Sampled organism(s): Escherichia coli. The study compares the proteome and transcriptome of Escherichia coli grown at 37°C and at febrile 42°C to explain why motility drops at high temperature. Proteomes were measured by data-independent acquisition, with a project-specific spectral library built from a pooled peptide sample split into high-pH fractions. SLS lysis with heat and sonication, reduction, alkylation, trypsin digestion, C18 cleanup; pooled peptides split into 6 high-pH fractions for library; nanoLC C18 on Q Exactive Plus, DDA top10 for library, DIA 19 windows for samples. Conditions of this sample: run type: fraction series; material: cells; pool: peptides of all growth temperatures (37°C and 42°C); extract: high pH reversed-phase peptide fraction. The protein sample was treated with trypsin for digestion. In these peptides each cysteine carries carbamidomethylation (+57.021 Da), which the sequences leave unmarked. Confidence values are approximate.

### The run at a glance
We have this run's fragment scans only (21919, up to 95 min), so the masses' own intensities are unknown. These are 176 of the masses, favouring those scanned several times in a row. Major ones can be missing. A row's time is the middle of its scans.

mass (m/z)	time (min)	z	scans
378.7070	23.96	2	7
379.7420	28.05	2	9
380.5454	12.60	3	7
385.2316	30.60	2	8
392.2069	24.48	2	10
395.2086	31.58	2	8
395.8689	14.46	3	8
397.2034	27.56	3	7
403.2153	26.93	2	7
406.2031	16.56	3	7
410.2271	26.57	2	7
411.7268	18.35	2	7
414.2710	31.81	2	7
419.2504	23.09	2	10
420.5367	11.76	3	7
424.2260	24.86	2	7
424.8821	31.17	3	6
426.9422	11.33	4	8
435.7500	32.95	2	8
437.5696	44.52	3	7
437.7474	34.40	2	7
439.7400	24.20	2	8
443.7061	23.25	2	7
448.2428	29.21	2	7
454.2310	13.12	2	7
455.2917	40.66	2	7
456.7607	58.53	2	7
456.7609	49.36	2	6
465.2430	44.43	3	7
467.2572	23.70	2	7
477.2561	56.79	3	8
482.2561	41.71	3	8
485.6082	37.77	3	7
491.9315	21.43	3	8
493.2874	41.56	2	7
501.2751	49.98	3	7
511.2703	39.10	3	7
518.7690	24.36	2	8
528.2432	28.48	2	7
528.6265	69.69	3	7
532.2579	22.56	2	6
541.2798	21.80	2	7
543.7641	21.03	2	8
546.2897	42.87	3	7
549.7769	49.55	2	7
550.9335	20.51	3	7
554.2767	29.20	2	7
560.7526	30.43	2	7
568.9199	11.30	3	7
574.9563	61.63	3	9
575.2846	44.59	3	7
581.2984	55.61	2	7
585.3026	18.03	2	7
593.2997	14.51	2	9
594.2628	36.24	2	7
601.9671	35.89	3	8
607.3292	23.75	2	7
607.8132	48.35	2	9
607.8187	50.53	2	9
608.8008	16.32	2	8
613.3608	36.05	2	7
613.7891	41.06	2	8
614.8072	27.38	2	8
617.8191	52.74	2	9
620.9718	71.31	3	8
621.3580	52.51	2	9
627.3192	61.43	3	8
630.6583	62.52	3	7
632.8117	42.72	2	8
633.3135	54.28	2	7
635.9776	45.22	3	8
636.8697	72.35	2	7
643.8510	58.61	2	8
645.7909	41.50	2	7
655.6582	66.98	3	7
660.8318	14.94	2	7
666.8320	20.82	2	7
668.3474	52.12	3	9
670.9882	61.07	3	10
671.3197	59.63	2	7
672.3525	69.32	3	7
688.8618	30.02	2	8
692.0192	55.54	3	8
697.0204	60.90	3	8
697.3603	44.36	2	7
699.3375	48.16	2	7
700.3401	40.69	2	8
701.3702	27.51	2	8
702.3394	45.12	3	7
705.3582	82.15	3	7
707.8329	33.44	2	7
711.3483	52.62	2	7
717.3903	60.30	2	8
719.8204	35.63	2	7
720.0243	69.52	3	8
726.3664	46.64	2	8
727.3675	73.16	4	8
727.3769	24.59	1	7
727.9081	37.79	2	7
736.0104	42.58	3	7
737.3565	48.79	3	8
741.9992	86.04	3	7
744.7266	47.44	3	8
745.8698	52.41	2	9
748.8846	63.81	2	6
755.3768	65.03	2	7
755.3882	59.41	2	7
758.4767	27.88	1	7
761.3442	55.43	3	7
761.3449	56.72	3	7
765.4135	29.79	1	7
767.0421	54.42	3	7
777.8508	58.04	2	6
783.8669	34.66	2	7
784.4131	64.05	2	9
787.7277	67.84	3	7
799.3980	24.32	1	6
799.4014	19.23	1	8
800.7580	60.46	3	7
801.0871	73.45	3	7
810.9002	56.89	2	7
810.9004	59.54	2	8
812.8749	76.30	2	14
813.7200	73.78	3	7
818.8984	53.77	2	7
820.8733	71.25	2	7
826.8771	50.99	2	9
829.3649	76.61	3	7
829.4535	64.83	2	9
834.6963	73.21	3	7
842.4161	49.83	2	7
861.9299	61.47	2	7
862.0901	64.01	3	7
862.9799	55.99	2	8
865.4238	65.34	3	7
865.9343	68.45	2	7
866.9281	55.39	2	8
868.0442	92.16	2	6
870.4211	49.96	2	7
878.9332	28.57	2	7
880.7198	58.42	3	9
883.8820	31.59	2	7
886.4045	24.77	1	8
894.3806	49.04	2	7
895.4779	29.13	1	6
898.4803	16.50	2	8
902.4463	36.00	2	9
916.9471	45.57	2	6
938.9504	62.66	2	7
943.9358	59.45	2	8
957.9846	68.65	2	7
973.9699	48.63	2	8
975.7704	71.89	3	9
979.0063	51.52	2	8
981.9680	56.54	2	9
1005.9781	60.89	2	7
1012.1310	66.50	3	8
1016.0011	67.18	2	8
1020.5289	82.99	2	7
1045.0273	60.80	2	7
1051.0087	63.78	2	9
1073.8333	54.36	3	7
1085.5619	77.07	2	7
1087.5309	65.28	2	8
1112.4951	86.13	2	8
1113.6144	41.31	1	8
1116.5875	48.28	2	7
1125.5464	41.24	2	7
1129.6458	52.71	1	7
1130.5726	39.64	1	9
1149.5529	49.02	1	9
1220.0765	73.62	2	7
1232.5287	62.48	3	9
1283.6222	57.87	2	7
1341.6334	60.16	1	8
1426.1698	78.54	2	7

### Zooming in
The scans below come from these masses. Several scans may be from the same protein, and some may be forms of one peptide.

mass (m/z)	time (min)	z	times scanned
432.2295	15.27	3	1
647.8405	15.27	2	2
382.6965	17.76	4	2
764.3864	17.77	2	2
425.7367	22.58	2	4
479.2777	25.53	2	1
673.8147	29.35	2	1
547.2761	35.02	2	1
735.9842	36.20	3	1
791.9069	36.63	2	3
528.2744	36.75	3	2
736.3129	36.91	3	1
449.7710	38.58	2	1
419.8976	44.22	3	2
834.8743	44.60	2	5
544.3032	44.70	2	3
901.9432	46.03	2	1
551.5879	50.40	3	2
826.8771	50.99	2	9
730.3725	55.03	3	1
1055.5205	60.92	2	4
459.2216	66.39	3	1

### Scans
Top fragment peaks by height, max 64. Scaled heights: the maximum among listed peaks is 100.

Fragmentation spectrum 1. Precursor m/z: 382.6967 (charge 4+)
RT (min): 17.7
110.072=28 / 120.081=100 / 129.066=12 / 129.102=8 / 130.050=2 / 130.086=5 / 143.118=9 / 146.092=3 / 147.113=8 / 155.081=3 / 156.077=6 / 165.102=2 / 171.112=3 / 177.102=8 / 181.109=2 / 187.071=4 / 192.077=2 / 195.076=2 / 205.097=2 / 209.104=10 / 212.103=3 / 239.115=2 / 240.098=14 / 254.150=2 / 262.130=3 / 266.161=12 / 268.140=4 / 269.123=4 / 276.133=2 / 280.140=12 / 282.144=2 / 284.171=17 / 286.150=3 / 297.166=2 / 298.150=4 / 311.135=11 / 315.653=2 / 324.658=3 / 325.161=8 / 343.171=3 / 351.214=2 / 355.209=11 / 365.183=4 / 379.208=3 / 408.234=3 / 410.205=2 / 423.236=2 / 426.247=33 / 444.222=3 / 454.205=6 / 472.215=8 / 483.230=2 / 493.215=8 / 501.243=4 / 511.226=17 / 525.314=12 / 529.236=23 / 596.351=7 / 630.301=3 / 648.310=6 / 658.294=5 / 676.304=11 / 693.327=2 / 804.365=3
Possible identities:
  ERGEGFQQAVAAHK (confidence 99%)
From: Ribose import binding protein RbsB (rbsB, P02925)
Labelled peaks: 110.072 = Imm-H; 120.081 = Imm-F; 129.102 = y1-18; 130.086 = y1-17; 143.118 = internal AV-28; 147.113 = y1; 171.112 = internal AV; 177.102 = internal GF-28; 181.109 = internal AH-28; 187.071 = internal GE; 205.097 = internal GF; 209.104 = internal AH; 266.161 = y2-18; 268.140 = b2-18; 269.123 = b2-17; 276.133 = internal FQ; 280.140 = internal AAH; 284.171 = y2; 286.150 = b2; 325.161 = b3-18; 343.171 = b3; 355.209 = y3; 379.208 = internal VAAH; 408.234 = y4-18; 426.247 = y4; 444.222 = a4; 454.205 = b4-18; 472.215 = b4; 501.243 = a5; 511.226 = b5-18; 525.314 = y5; 529.236 = b5; 596.351 = y6; 648.310 = a6; 658.294 = b6-18; 676.304 = b6; 804.365 = b7

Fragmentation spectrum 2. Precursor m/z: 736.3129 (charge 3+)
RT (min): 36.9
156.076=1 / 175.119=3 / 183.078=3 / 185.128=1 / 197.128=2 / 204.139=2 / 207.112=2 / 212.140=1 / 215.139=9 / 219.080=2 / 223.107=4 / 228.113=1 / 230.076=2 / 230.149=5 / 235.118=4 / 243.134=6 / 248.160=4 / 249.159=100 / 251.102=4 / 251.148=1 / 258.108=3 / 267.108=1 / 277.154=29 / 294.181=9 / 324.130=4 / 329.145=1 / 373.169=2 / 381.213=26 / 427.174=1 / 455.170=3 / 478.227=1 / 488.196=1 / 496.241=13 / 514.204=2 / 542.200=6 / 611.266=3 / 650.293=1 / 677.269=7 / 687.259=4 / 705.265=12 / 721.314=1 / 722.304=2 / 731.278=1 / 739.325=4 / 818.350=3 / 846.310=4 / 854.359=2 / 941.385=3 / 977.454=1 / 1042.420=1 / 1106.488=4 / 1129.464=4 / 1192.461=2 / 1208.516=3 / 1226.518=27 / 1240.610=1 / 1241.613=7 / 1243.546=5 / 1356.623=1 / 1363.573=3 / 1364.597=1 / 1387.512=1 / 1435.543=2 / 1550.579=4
Possible identities:
  YLYSMGEHPSTSDQDN[+0.9840]SFK (confidence 99%)
From: Outer membrane protein assembly factor BamA (bamA, P0A942)
Labelled peaks: 219.080 = internal SM; 223.107 = internal YS-28; 235.118 = internal HP; 249.159 = a2; 251.102 = internal YS; 267.108 = internal EH; 277.154 = b2; 294.181 = y2; 324.130 = internal GEH; 373.169 = internal PSTS; 381.213 = y3; 455.170 = internal MGEH; 478.227 = y4-18; 488.196 = internal PSTSD; 496.241 = y4; 611.266 = y5; 721.314 = y6-18; 722.304 = y6-17; 739.325 = y6; 854.359 = y7; 941.385 = y8; 1129.464 = y10; 1208.516 = y11-18; 1226.518 = y11; 1363.573 = y12

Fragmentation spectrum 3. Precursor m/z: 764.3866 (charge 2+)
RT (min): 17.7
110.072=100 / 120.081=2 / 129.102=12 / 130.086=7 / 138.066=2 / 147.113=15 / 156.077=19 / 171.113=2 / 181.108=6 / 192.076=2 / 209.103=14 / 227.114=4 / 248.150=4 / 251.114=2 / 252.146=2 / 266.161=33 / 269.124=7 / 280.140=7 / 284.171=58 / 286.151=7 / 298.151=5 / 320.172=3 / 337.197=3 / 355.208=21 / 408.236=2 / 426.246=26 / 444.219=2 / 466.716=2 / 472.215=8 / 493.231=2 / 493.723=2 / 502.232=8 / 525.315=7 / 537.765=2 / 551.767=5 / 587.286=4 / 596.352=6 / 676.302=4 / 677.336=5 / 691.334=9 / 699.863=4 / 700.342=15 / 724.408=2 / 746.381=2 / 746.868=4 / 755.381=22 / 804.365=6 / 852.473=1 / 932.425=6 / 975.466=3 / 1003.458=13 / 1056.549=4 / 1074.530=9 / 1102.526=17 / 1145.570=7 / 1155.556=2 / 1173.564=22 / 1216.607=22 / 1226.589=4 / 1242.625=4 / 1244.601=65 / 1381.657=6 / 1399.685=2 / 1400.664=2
Same neutral mass as scan 1, at another charge and at about the same time. Recurring here: scan 1's b6, b7, y1, y2, y3, y4, y5 and y6.
Possible identities:
  ERGEGFQQAVAAHK (confidence 99%)
From: Ribose import binding protein RbsB (rbsB, P02925)
Labelled peaks: 110.072 = Imm-H; 120.081 = Imm-F; 129.102 = y1-18; 130.086 = y1-17; 147.113 = y1; 171.113 = internal AV; 181.108 = internal AH-28; 209.103 = internal AH; 266.161 = y2-18; 269.124 = b2-17; 280.140 = internal AAH; 284.171 = y2; 286.151 = b2; 337.197 = y3-18; 355.208 = y3; 408.236 = y4-18; 426.246 = y4; 444.219 = a4; 466.716 = b8^2+; 472.215 = b4; 493.231 = b9-18^2+; 493.723 = b9-17^2+; 502.232 = b9^2+; 525.315 = y5; 551.767 = b10^2+; 587.286 = b11^2+; 596.352 = y6; 676.302 = b6; 691.334 = b13^2+; 699.863 = y13^2+; 724.408 = y7; 755.381 = prec-18^2+; 804.365 = b7; 852.473 = y8; 932.425 = b8; 975.466 = a9; 1003.458 = b9; 1056.549 = y10; 1074.530 = a10; 1102.526 = b10; 1145.570 = a11; 1155.556 = b11-18; 1173.564 = b11; 1216.607 = a12; 1226.589 = b12-18; 1242.625 = y12; 1244.601 = b12; 1381.657 = b13

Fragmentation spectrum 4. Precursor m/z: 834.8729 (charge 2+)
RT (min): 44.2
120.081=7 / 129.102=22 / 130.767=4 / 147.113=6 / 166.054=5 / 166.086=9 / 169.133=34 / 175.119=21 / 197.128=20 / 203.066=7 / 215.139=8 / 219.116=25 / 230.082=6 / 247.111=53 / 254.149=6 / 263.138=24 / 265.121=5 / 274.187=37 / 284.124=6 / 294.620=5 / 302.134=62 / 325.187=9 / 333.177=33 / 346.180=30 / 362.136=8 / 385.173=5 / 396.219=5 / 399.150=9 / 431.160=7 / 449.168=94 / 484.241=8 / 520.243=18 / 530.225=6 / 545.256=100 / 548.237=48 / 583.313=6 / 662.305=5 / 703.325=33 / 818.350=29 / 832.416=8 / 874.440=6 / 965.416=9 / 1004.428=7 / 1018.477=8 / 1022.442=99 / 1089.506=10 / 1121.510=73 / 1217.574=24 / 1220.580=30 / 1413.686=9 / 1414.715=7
Possible identities:
  SDVM[+15.9949]VVGFDGTPDGEK (confidence 99%)
From: Ribose import binding protein RbsB (rbsB, P02925)
Labelled peaks: 120.081 = Imm-F; 129.102 = y1-18; 147.113 = y1; 203.066 = b2; 219.116 = internal VM[+15.9949]-28; 247.111 = internal VM[+15.9949]; 284.124 = b3-18; 302.134 = b3; 333.177 = y3; 346.180 = internal VM[+15.9949]V; 362.136 = internal DVM[+15.9949]; 385.173 = b4-64; 399.150 = internal PDGE; 431.160 = b4-18; 449.168 = b4; 484.241 = b5-64; 520.243 = a5; 530.225 = b5-18; 545.256 = y5; 548.237 = b5; 703.325 = y7; 818.350 = y8; 965.416 = y9; 1004.428 = y10-18; 1022.442 = y10; 1121.510 = y11; 1220.580 = y12

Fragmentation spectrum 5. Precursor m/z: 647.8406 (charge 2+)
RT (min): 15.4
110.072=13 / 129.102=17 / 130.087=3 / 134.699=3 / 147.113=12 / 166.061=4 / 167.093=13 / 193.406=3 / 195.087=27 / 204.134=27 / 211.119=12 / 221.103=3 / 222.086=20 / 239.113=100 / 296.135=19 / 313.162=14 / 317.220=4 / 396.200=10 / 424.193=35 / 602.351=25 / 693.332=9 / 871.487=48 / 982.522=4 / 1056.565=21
Possible identities:
  THGQPATPSTIGK (confidence 99%)
From: Adenylosuccinate lyase (purB, P0AB89)
Labelled peaks: 110.072 = Imm-H; 129.102 = y1-18; 130.087 = y1-17; 147.113 = y1; 167.093 = internal HG-28; 195.087 = internal HG; 204.134 = y2; 211.119 = a2; 221.103 = b2-18; 239.113 = b2; 296.135 = b3; 317.220 = y3; 396.200 = a4; 424.193 = b4; 602.351 = y6; 693.332 = b7; 871.487 = y9; 982.522 = y10-17; 1056.565 = y11

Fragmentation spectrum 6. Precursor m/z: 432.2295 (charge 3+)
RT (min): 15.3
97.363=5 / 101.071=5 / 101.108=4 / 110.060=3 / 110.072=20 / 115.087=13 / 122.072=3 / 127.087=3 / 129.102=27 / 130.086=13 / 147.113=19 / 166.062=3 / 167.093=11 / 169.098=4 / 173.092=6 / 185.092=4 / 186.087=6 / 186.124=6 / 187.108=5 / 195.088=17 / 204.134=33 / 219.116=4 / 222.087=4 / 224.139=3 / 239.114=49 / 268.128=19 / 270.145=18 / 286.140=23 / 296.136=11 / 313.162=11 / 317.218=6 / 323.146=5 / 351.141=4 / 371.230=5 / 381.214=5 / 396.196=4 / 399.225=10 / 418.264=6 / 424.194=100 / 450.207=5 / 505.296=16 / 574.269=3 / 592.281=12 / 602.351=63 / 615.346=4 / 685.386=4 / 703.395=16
Same neutral mass as scan 5, in a different charge state and at about the same time. Shared peaks include scan 5's b2, b3, b4, y1, y2, y3 and y6.
Possible identities:
  THGQPATPSTIGK (confidence 99%)
From: Adenylosuccinate lyase (purB, P0AB89)
Labelled peaks: 101.071 = Imm-Q; 101.108 = Imm-K; 110.072 = Imm-H; 129.102 = y1-18; 130.086 = y1-17; 147.113 = y1; 167.093 = internal HG-28; 169.098 = internal PA; 173.092 = internal AT; 185.092 = internal PS; 186.087 = internal GQ; 186.124 = y2-18; 187.108 = y2-17; 195.088 = internal HG; 204.134 = y2; 239.114 = b2; 268.128 = internal TPS-18; 270.145 = internal PAT; 286.140 = internal TPS; 296.136 = b3; 317.218 = y3; 323.146 = internal HGQ; 396.196 = a4; 399.225 = internal PSTI; 418.264 = y4; 424.194 = b4; 505.296 = y5; 574.269 = b6-18; 592.281 = b6; 602.351 = y6; 685.386 = y7-18; 703.395 = y7

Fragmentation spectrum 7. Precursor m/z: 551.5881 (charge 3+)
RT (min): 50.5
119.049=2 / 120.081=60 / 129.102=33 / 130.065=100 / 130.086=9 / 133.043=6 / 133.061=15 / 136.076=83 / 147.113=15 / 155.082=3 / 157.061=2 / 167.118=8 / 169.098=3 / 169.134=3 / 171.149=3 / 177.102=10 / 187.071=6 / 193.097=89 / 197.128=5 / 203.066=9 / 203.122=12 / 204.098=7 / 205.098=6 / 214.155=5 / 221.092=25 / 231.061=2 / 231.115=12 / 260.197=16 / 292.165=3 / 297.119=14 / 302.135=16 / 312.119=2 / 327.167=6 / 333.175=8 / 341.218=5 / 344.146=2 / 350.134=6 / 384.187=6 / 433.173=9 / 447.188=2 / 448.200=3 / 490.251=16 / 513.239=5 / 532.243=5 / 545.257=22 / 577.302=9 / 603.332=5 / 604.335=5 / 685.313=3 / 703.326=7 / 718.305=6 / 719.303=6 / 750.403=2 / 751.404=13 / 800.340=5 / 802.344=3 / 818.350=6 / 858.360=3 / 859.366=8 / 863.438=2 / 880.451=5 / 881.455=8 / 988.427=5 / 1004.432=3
Compared with scan 4, the neutral mass is about 15.99 Da lighter. Shared peaks include scan 4's b2, b3, y1, y3, y5, y7 and y8. Moved by the same mass: that scan's b4 to 433.173, b5 to 532.243.
Possible identities:
  SDVMVVGFDGTPDGEK (confidence 99%)
From: Ribose import binding protein RbsB (rbsB, P02925)
Labelled peaks: 120.081 = Imm-F; 129.102 = y1-18; 130.086 = y1-17; 147.113 = y1; 203.066 = b2; 302.135 = b3; 333.175 = y3; 433.173 = b4; 448.200 = y4; 532.243 = b5; 545.257 = y5; 685.313 = y7-18; 703.326 = y7; 800.340 = y8-18; 818.350 = y8; 1004.432 = y10-18

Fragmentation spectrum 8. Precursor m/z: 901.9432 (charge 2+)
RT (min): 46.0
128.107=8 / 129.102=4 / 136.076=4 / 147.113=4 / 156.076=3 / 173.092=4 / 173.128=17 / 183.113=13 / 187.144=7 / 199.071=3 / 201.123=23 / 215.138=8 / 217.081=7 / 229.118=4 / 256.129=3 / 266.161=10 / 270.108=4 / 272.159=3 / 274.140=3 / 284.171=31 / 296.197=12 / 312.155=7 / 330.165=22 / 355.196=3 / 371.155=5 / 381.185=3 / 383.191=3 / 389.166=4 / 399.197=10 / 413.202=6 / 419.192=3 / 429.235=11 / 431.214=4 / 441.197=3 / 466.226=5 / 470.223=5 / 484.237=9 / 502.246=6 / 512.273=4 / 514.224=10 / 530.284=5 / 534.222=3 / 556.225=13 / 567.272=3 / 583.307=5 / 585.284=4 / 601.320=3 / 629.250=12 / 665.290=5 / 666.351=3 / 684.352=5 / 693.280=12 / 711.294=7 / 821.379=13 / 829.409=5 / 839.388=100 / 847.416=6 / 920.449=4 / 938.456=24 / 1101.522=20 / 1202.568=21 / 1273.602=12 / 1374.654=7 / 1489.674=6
Possible identities:
  VTLDTATYVPIDDDHK (confidence 99%)
From: Outer membrane protein assembly factor BamA (bamA, P0A942)
Labelled peaks: 129.102 = y1-18; 136.076 = Imm-Y; 147.113 = y1; 173.092 = internal TA; 173.128 = a2; 183.113 = b2-18; 187.144 = internal TL-28; 199.071 = internal DT-18; 201.123 = b2; 215.138 = internal TL; 217.081 = internal DT; 229.118 = internal LD; 256.129 = internal TAT-18; 266.161 = y2-18; 274.140 = internal TAT; 284.171 = y2; 296.197 = b3-18; 312.155 = internal TLD-18; 330.165 = internal TLD; 381.185 = y3-18; 389.166 = internal DTAT; 399.197 = y3; 429.235 = b4; 431.214 = internal TLDT; 441.197 = internal PIDD; 512.273 = b5-18; 514.224 = y4; 530.284 = b5; 556.225 = internal PIDDD; 583.307 = b6-18; 601.320 = b6; 629.250 = y5; 684.352 = b7-18; 693.280 = internal PIDDDH; 821.379 = y7-18; 839.388 = y7; 847.416 = b8-18; 920.449 = y8-18; 938.456 = y8; 1101.522 = y9; 1202.568 = y10; 1273.602 = y11; 1374.654 = y12; 1489.674 = y13

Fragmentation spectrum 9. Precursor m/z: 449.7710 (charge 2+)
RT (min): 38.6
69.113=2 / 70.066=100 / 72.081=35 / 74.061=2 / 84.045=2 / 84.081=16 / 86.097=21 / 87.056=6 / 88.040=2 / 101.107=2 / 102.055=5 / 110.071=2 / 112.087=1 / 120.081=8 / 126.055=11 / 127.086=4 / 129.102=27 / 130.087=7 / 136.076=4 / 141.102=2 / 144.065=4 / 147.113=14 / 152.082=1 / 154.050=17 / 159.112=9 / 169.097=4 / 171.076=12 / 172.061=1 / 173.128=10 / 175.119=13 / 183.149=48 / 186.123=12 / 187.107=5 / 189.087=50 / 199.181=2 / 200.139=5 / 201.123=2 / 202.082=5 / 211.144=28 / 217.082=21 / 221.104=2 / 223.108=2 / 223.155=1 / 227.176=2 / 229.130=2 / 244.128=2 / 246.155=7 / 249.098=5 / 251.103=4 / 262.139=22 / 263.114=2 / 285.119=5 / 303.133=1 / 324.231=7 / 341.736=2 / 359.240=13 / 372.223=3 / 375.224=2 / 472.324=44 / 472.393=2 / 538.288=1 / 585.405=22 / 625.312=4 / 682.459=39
Possible identities:
  SEPLLIAR (confidence 99%)
From: Uncharacterized protein YjgR (yjgR, P39342)
Labelled peaks: 70.066 = Imm-P; 84.045 = Imm-E-18; 86.097 = Imm-L/I; 102.055 = Imm-E; 112.087 = Imm-R-17; 175.119 = y1; 183.149 = internal PL-28; 189.087 = a2; 199.181 = internal LL-28; 211.144 = internal PL; 217.082 = b2; 227.176 = internal LL; 229.130 = y2-17; 246.155 = y2; 341.736 = y6^2+; 359.240 = y3; 472.324 = y4; 585.405 = y5; 682.459 = y6

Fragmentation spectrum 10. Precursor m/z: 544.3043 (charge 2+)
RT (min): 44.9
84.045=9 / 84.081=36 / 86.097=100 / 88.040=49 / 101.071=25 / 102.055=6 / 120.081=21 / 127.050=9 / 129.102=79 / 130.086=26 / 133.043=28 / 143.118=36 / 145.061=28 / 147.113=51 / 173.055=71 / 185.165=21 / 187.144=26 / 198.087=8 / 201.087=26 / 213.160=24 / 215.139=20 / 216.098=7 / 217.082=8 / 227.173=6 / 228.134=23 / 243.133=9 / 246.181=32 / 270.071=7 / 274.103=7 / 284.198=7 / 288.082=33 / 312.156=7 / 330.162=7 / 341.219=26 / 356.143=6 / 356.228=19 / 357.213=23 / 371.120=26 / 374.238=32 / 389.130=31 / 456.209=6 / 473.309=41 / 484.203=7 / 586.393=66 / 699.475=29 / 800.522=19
Possible identities:
  DGDTLLVQVK (confidence 99%)
From: Outer membrane protein assembly factor BamA (bamA, P0A942)
Labelled peaks: 84.045 = Imm-Q-17; 84.081 = Imm-K-17; 86.097 = Imm-L/I; 88.040 = a1; 101.071 = Imm-Q; 129.102 = y1-18; 130.086 = y1-17; 145.061 = a2; 147.113 = y1; 173.055 = b2; 185.165 = internal LV-28; 187.144 = internal TL-28; 213.160 = internal LV; 215.139 = internal TL; 217.082 = internal DT; 227.173 = internal LL; 228.134 = internal VQ; 246.181 = y2; 270.071 = b3-18; 274.103 = internal GDT; 288.082 = b3; 341.219 = internal LVQ; 356.228 = y3-18; 357.213 = y3-17; 371.120 = b4-18; 374.238 = y3; 389.130 = b4; 473.309 = y4; 484.203 = b5-18; 586.393 = y5; 699.475 = y6; 800.522 = y7

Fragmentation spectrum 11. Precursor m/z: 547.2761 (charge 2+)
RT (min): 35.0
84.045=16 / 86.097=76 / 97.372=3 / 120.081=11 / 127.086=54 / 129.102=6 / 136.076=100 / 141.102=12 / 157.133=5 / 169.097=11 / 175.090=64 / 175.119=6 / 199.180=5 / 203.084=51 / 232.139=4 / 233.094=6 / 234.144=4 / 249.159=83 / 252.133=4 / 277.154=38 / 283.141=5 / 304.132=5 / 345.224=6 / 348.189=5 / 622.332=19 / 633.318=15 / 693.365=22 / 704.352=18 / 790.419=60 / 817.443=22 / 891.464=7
Possible identities:
  AMTPANYIGR (confidence 99%)
From: Adenylosuccinate lyase (purB, P0AB89)
Labelled peaks: 86.097 = Imm-L/I; 136.076 = Imm-Y; 141.102 = internal PA-28; 169.097 = internal PA; 175.090 = a2; 175.119 = y1; 203.084 = b2; 232.139 = y2; 233.094 = internal MT; 249.159 = internal YI-28; 277.154 = internal YI; 283.141 = internal PAN; 304.132 = b3; 345.224 = y3; 622.332 = y5; 693.365 = y6; 790.419 = y7; 891.464 = y8

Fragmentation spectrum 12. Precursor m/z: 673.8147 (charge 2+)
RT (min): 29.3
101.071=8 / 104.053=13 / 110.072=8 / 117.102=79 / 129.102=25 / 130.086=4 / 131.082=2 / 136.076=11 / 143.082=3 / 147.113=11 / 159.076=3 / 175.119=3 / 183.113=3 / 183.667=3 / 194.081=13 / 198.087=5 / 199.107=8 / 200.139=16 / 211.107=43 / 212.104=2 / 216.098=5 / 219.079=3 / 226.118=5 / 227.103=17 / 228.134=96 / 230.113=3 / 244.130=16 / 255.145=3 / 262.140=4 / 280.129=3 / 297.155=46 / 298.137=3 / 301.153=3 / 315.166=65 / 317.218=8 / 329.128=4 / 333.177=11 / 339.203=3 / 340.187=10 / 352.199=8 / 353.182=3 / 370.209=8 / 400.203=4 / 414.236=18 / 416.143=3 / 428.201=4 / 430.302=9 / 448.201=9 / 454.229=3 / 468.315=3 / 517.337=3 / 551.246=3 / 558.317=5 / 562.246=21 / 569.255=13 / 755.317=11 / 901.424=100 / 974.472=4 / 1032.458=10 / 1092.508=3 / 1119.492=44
Possible identities:
  VQSMPEINDADK (confidence 99%)
From: Outer membrane protein assembly factor BamA (bamA, P0A942)
Labelled peaks: 101.071 = Imm-Q; 104.053 = Imm-M; 129.102 = y1-18; 130.086 = y1-17; 147.113 = y1; 198.087 = internal QS-18; 199.107 = internal PE-28; 200.139 = a2; 211.107 = b2-17; 216.098 = internal QS; 219.079 = internal SM; 227.103 = internal PE; 228.134 = b2; 244.130 = y2-18; 262.140 = y2; 297.155 = b3-18; 298.137 = b3-17; 315.166 = b3; 333.177 = y3; 340.187 = internal PEI; 416.143 = internal NDAD; 428.201 = b4-18; 448.201 = y4; 454.229 = internal PEIN; 551.246 = y10-18^2+; 562.246 = y5; 569.255 = internal PEIND; 901.424 = y8; 1032.458 = y9; 1119.492 = y10

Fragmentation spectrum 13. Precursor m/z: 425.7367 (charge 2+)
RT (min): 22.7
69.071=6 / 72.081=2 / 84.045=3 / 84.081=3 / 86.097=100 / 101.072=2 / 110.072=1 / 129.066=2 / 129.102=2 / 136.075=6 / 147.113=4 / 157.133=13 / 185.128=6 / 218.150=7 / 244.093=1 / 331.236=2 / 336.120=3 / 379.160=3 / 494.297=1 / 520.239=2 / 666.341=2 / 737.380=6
Possible identities:
  IAGDYIAK (confidence 99%)
From: Ribose import binding protein RbsB (rbsB, P02925)
Labelled peaks: 84.081 = Imm-K-17; 86.097 = Imm-L/I; 101.072 = internal AG-28; 129.066 = internal AG; 129.102 = y1-18; 136.075 = Imm-Y; 147.113 = y1; 157.133 = a2; 185.128 = b2; 218.150 = y2; 244.093 = internal AGD; 331.236 = y3; 336.120 = internal GDY; 494.297 = y4; 520.239 = b5; 666.341 = y6; 737.380 = y7

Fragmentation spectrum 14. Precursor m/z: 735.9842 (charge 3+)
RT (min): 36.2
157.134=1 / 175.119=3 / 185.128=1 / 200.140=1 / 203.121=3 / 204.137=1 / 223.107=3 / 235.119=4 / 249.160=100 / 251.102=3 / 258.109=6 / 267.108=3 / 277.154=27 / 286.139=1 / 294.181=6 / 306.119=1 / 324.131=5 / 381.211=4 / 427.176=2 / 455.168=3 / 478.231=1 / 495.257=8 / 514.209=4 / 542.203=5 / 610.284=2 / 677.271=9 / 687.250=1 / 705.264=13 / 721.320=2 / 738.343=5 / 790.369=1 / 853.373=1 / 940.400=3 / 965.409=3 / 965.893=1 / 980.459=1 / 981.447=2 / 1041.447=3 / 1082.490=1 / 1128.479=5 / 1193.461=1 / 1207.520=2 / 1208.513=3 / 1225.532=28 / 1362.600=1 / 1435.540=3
Against scan 2, this peptide measures about 0.99 Da lighter. Recurring here: scan 2's b2, y2 and y3. Shifted by that mass: scan 2's y4 to 495.257, y5 to 610.284, y6 to 738.343, y7 to 853.373, y8 to 940.400.
Possible identities:
  YLYSMGEHPSTSDQDNSFK (confidence 99%)
From: Outer membrane protein assembly factor BamA (bamA, P0A942)
Labelled peaks: 223.107 = internal YS-28; 235.119 = internal HP; 249.160 = a2; 251.102 = internal YS; 267.108 = internal EH; 277.154 = b2; 286.139 = internal PST; 294.181 = y2; 306.119 = internal GEH-18; 324.131 = internal GEH; 381.211 = y3; 455.168 = internal MGEH; 478.231 = y4-17; 495.257 = y4; 610.284 = y5; 721.320 = y6-17; 738.343 = y6; 853.373 = y7; 940.400 = y8; 965.409 = y17^2+; 1041.447 = y9; 1128.479 = y10; 1207.520 = y11-18; 1208.513 = y11-17; 1225.532 = y11; 1362.600 = y12

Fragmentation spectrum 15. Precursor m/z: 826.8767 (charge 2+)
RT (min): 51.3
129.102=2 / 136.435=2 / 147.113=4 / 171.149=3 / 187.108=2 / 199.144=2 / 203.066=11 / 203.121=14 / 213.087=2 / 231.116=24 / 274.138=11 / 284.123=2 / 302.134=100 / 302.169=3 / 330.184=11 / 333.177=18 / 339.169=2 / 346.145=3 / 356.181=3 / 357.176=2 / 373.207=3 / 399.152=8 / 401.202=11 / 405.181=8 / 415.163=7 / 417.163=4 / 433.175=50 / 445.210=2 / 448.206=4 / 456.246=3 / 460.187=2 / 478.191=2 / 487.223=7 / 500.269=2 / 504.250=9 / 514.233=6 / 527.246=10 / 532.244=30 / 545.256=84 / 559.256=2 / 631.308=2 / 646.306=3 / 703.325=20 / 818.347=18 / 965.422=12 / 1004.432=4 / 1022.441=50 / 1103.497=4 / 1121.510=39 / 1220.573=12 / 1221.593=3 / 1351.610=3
The same neutral mass as scan 7, at another charge. Recurring here: scan 7's b4, b5, y1, y3, y4, y5, y7 and y8.
Possible identities:
  SDVMVVGFDGTPDGEK (confidence 99%)
From: Ribose import binding protein RbsB (rbsB, P02925)
Labelled peaks: 129.102 = y1-18; 147.113 = y1; 171.149 = internal VV-28; 199.144 = internal VV; 203.066 = b2; 203.121 = internal VM-28; 213.087 = internal PD; 231.116 = internal VM; 274.138 = a3; 284.123 = b3-18; 302.134 = b3; 330.184 = internal VMV; 333.177 = y3; 346.145 = internal DVM; 399.152 = internal PDGE; 405.181 = a4; 415.163 = b4-18; 433.175 = b4; 445.210 = internal DVMV; 448.206 = y4; 504.250 = a5; 514.233 = b5-18; 527.246 = y5-18; 532.244 = b5; 545.256 = y5; 631.308 = b6; 646.306 = y6; 703.325 = y7; 818.347 = y8; 965.422 = y9; 1004.432 = y10-18; 1022.441 = y10; 1103.497 = y11-18; 1121.510 = y11; 1220.573 = y12; 1351.610 = y13

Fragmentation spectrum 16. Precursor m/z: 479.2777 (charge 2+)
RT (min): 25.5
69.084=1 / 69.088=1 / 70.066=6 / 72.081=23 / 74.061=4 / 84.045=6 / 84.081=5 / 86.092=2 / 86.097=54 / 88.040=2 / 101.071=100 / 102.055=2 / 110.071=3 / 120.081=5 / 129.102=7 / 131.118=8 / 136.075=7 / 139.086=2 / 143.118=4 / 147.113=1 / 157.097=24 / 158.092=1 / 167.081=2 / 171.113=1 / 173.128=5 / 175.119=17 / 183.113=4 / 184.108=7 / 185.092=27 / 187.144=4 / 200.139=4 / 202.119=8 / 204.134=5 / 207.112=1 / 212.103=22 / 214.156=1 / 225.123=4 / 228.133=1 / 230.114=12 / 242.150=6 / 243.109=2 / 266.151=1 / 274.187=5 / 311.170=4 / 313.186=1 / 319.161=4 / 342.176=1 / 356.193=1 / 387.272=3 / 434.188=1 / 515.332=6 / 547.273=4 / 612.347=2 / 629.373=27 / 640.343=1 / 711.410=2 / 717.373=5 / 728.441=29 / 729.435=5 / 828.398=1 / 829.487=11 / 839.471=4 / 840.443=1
Possible identities:
  QVTNQIVR (confidence 99%)
From: Uncharacterized protein YjgR (yjgR, P39342)
Labelled peaks: 72.081 = Imm-V; 74.061 = Imm-T; 84.045 = Imm-Q-17; 86.097 = Imm-L/I; 101.071 = a1; 158.092 = y1-17; 175.119 = y1; 200.139 = a2; 214.156 = internal QI-28; 228.133 = b2; 242.150 = internal QI; 243.109 = internal NQ; 274.187 = y2; 311.170 = b3-18; 356.193 = internal NQI; 387.272 = y3; 515.332 = y4; 612.347 = y5-17; 629.373 = y5; 829.487 = y7

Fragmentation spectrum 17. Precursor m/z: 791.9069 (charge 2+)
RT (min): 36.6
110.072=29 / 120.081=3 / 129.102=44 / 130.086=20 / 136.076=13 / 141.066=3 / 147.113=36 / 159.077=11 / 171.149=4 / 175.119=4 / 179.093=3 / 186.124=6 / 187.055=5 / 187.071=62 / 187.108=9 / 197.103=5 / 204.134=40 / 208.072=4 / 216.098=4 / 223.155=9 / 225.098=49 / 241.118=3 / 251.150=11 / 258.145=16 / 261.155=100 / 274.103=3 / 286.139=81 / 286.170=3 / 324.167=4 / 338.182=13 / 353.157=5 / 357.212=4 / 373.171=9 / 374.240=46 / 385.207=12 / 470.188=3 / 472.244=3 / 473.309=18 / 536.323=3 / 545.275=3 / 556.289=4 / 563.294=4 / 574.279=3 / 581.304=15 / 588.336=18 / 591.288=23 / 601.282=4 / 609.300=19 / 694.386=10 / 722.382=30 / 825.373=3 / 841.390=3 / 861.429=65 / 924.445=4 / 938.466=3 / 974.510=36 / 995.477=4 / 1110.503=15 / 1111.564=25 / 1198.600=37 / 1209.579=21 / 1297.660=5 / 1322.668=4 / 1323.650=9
Possible identities:
  GEVVSHIASDN[+0.9840]VLGGK (confidence 99%)
From: Ribose import binding protein RbsB (rbsB, P02925)
Labelled peaks: 110.072 = Imm-H; 129.102 = y1-18; 130.086 = y1-17; 147.113 = y1; 159.077 = a2; 186.124 = y2-18; 187.071 = b2; 187.108 = y2-17; 197.103 = internal SH-28; 204.134 = y2; 223.155 = internal HI-28; 225.098 = internal SH; 251.150 = internal HI; 258.145 = a3; 261.155 = y3; 274.103 = internal ASD; 286.139 = b3; 324.167 = internal VSH; 338.182 = internal SHI; 357.212 = y4-17; 374.240 = y4; 385.207 = b4; 472.244 = b5; 473.309 = y5; 556.289 = y11^2+; 581.304 = a6; 588.336 = y6; 591.288 = b6-18; 609.300 = b6; 694.386 = a7; 722.382 = b7; 861.429 = y9; 974.510 = y10; 995.477 = b10; 1110.503 = b11; 1111.564 = y11; 1198.600 = y12; 1209.579 = b12; 1297.660 = y13; 1322.668 = b13

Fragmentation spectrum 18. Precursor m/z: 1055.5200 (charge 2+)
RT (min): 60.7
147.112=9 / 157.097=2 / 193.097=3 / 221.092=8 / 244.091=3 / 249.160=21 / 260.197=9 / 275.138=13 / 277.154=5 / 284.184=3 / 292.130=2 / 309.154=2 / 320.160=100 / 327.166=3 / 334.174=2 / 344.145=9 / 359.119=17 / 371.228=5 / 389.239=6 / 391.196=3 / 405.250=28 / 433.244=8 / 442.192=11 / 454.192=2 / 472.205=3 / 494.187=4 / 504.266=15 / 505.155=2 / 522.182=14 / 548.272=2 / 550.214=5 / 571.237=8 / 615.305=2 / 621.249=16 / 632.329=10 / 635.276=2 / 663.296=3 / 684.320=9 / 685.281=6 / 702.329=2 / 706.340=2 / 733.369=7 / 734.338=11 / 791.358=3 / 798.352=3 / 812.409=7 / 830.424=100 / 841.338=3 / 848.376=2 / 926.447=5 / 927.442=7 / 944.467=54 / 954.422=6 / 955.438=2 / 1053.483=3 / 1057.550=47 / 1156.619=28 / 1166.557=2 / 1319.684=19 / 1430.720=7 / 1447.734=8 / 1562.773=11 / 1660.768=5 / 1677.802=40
Possible identities:
  VGYIN[+0.9840]DQYVLNPTQDELK (confidence 99%)
From: Polyribonucleotide nucleotidyltransferase (pnp, Q8X9M3)
Labelled peaks: 147.112 = y1; 157.097 = b2; 193.097 = internal GY-28; 221.092 = internal GY; 244.091 = internal DQ; 249.160 = internal YI-28; 260.197 = y2; 277.154 = internal YI; 292.130 = internal QY; 309.154 = internal PTQ-18; 320.160 = b3; 327.166 = internal PTQ; 334.174 = internal GYI; 344.145 = internal IN[+0.9840]D; 359.119 = internal N[+0.9840]DQ; 371.228 = y3-18; 389.239 = y3; 391.196 = internal QYV; 405.250 = a4; 433.244 = b4; 442.192 = internal PTQD; 472.205 = internal IN[+0.9840]DQ; 504.266 = y4; 522.182 = internal N[+0.9840]DQY; 548.272 = b5; 571.237 = internal PTQDE; 632.329 = y5; 663.296 = b6; 684.320 = internal PTQDEL; 733.369 = y6; 791.358 = b7; 812.409 = y7-18; 830.424 = y7; 927.442 = y8-17; 944.467 = y8; 954.422 = b8; 1053.483 = b9; 1057.550 = y9; 1156.619 = y10; 1319.684 = y11; 1430.720 = y12-17; 1447.734 = y12; 1562.773 = y13; 1660.768 = y14-17; 1677.802 = y14

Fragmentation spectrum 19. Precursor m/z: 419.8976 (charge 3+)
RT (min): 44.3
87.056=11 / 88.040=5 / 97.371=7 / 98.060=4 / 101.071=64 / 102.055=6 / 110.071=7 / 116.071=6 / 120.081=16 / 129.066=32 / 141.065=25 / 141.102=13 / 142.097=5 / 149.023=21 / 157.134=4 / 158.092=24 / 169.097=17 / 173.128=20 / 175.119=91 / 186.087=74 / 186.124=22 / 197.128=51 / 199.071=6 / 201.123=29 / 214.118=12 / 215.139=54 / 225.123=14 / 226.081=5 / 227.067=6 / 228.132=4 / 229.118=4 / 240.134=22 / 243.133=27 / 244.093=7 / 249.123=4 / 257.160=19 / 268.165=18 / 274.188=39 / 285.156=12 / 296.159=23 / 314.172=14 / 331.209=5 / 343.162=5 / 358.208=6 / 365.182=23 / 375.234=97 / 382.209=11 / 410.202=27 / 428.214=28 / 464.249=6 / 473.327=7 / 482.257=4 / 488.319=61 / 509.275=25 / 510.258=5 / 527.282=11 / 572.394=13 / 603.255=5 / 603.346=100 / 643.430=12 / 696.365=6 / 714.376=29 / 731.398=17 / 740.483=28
Possible identities:
  ELANVQDLTVR (confidence 99%)
From: Ribose import binding protein RbsB (rbsB, P02925)
Labelled peaks: 87.056 = Imm-N; 88.040 = Imm-D; 101.071 = Imm-Q; 102.055 = a1; 158.092 = y1-17; 173.128 = internal TV-28; 175.119 = y1; 186.087 = internal AN; 186.124 = internal NV-28; 201.123 = internal TV; 214.118 = internal NV; 215.139 = a2; 225.123 = b2-18; 228.132 = internal VQ; 229.118 = internal DL; 243.133 = b2; 244.093 = internal QD; 257.160 = y2-17; 274.188 = y2; 285.156 = internal ANV; 296.159 = b3-18; 314.172 = b3; 343.162 = internal VQD; 358.208 = y3-17; 375.234 = y3; 410.202 = b4-18; 428.214 = b4; 464.249 = y8-17^2+; 488.319 = y4; 509.275 = b5-18; 510.258 = b5-17; 527.282 = b5; 603.346 = y5; 714.376 = y6-17; 731.398 = y6

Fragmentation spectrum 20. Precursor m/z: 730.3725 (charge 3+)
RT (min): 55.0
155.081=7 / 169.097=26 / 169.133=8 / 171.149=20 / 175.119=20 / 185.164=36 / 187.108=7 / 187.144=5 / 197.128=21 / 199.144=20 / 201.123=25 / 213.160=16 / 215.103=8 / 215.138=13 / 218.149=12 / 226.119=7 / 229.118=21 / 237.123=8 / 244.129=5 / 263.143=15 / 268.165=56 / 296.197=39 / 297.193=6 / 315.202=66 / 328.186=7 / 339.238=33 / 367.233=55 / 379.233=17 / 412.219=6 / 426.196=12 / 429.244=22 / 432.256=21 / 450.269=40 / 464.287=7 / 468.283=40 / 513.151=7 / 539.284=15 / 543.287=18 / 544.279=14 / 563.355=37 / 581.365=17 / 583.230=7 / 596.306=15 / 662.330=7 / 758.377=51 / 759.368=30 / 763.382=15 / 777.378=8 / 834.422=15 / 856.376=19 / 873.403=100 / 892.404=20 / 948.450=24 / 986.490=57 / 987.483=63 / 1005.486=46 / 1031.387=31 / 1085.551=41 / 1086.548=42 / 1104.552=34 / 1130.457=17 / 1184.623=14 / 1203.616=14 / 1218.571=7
Possible identities:
  EADKLGYN[+0.9840]LVVLDSQNNPAK (confidence 99%)
From: Ribose import binding protein RbsB (rbsB, P02925)
Labelled peaks: 169.097 = internal PA; 171.149 = internal VV-28; 185.164 = internal LV-28; 199.144 = internal VV; 201.123 = y2-17; 213.160 = internal LV; 218.149 = y2; 229.118 = internal N[+0.9840]L; 244.129 = internal DK; 297.193 = y3-18; 315.202 = y3; 328.186 = internal N[+0.9840]LV; 412.219 = y4-17; 426.196 = b4-18; 429.244 = y4; 539.284 = b5-18; 543.287 = y5; 596.306 = b6-18; 758.377 = y7; 759.368 = b7-18; 777.378 = b7; 856.376 = y8-17; 873.403 = y8; 892.404 = b8; 986.490 = y9; 987.483 = b9-18; 1005.486 = b9; 1085.551 = y10; 1086.548 = b10-18; 1104.552 = b10; 1184.623 = y11; 1203.616 = b11

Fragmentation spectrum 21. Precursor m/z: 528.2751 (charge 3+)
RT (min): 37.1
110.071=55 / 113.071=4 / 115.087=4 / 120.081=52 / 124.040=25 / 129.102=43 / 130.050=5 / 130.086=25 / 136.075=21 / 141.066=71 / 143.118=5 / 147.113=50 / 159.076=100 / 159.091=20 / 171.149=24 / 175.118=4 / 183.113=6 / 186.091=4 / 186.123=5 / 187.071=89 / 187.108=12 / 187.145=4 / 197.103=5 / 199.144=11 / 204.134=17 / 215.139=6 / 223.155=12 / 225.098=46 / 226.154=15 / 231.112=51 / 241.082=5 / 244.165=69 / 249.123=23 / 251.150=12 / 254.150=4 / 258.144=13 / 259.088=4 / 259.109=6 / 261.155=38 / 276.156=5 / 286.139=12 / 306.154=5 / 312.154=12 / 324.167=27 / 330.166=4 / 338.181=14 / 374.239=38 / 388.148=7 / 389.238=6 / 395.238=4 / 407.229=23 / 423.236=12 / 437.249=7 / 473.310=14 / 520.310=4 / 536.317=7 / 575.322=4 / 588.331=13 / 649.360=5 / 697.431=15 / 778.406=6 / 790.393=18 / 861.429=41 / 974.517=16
Same neutral mass as scan 17, in a different charge state. Recurring here: that scan's y1, y2, y3, y4, y5, y6, y9 and y10.
Possible identities:
  GEVVSHIASDN[+0.9840]VLGGK (confidence 99%)
From: Ribose import binding protein RbsB (rbsB, P02925)
Labelled peaks: 110.071 = Imm-H; 129.102 = y1-18; 130.086 = y1-17; 147.113 = y1; 159.076 = a2; 171.149 = internal VV-28; 186.123 = y2-18; 187.071 = b2; 187.108 = y2-17; 197.103 = internal SH-28; 199.144 = internal VV; 204.134 = y2; 223.155 = internal HI-28; 225.098 = internal SH; 251.150 = internal HI; 258.144 = a3; 261.155 = y3; 286.139 = b3; 306.154 = internal VSH-18; 324.167 = internal VSH; 338.181 = internal SHI; 374.239 = y4; 423.236 = internal VVSH; 437.249 = internal VSHI; 473.310 = y5; 588.331 = y6; 790.393 = y8; 861.429 = y9; 974.517 = y10

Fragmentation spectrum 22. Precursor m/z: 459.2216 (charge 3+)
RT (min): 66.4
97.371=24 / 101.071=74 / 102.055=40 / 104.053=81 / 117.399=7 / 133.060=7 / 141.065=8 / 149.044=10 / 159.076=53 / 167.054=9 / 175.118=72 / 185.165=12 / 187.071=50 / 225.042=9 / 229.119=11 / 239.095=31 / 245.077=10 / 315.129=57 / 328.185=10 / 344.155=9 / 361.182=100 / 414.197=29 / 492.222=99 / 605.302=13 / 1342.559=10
Possible identities:
  DAQVLDELMGER (confidence 99%)
From: Polyribonucleotide nucleotidyltransferase (pnp, Q8X9M3)
Labelled peaks: 101.071 = Imm-Q; 102.055 = Imm-E; 104.053 = Imm-M; 159.076 = a2; 175.118 = y1; 187.071 = b2; 229.119 = internal LD; 245.077 = internal DE; 315.129 = b3; 328.185 = internal VLD; 344.155 = y3-17; 361.182 = y3; 414.197 = b4; 492.222 = y4; 605.302 = y5

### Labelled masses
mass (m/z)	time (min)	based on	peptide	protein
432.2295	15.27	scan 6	THGQPATPSTIGK	purB
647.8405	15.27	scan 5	THGQPATPSTIGK	purB
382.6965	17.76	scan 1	ERGEGFQQAVAAHK	rbsB
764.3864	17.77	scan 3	ERGEGFQQAVAAHK	rbsB
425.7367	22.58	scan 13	IAGDYIAK	rbsB
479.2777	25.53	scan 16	QVTNQIVR	yjgR
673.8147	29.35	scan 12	VQSMPEINDADK	bamA
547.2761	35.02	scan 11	AMTPANYIGR	purB
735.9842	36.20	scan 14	YLYSMGEHPSTSDQDNSFK	bamA
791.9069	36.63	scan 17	GEVVSHIASDN[+0.9840]VLGGK	rbsB
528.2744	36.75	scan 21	GEVVSHIASDN[+0.9840]VLGGK	rbsB
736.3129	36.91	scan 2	YLYSMGEHPSTSDQDN[+0.9840]SFK	bamA
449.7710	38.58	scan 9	SEPLLIAR	yjgR
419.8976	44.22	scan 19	ELANVQDLTVR	rbsB
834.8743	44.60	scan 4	SDVM[+15.9949]VVGFDGTPDGEK	rbsB
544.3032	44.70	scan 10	DGDTLLVQVK	bamA
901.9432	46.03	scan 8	VTLDTATYVPIDDDHK	bamA
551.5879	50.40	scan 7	SDVMVVGFDGTPDGEK	rbsB
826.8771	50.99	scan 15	SDVMVVGFDGTPDGEK	rbsB
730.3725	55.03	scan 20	EADKLGYN[+0.9840]LVVLDSQNNPAK	rbsB
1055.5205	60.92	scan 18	VGYIN[+0.9840]DQYVLNPTQDELK	pnp
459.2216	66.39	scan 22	DAQVLDELMGER	pnp

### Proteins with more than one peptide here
- Scans 1, 3, 4, 7, 13, 15, 17, 19, 20 and 21: 6 peptides of Ribose import binding protein RbsB (rbsB, P02925). These scans cover residues 51-81, 120-143, 165-178 and 232-247 of its 296 residues.
- Scans 2, 8, 10, 12 and 14: 4 peptides of Outer membrane protein assembly factor BamA (bamA, P0A942). These scans cover residues 80-89, 322-333, 548-566 and 611-626 of its 810 residues.
- Scans 5, 6 and 11: 2 peptides of Adenylosuccinate lyase (purB, P0AB89). These scans cover residues 170-182 and 438-447 of its 456 residues.
- Scans 9 and 16: 2 peptides of Uncharacterized protein YjgR (yjgR, P39342). These scans cover residues 2-9 and 481-488 of its 500 residues.
- Scans 18 and 22: 2 peptides of Polyribonucleotide nucleotidyltransferase (pnp, Q8X9M3). These scans cover residues 154-171 and 361-372 of its 711 residues.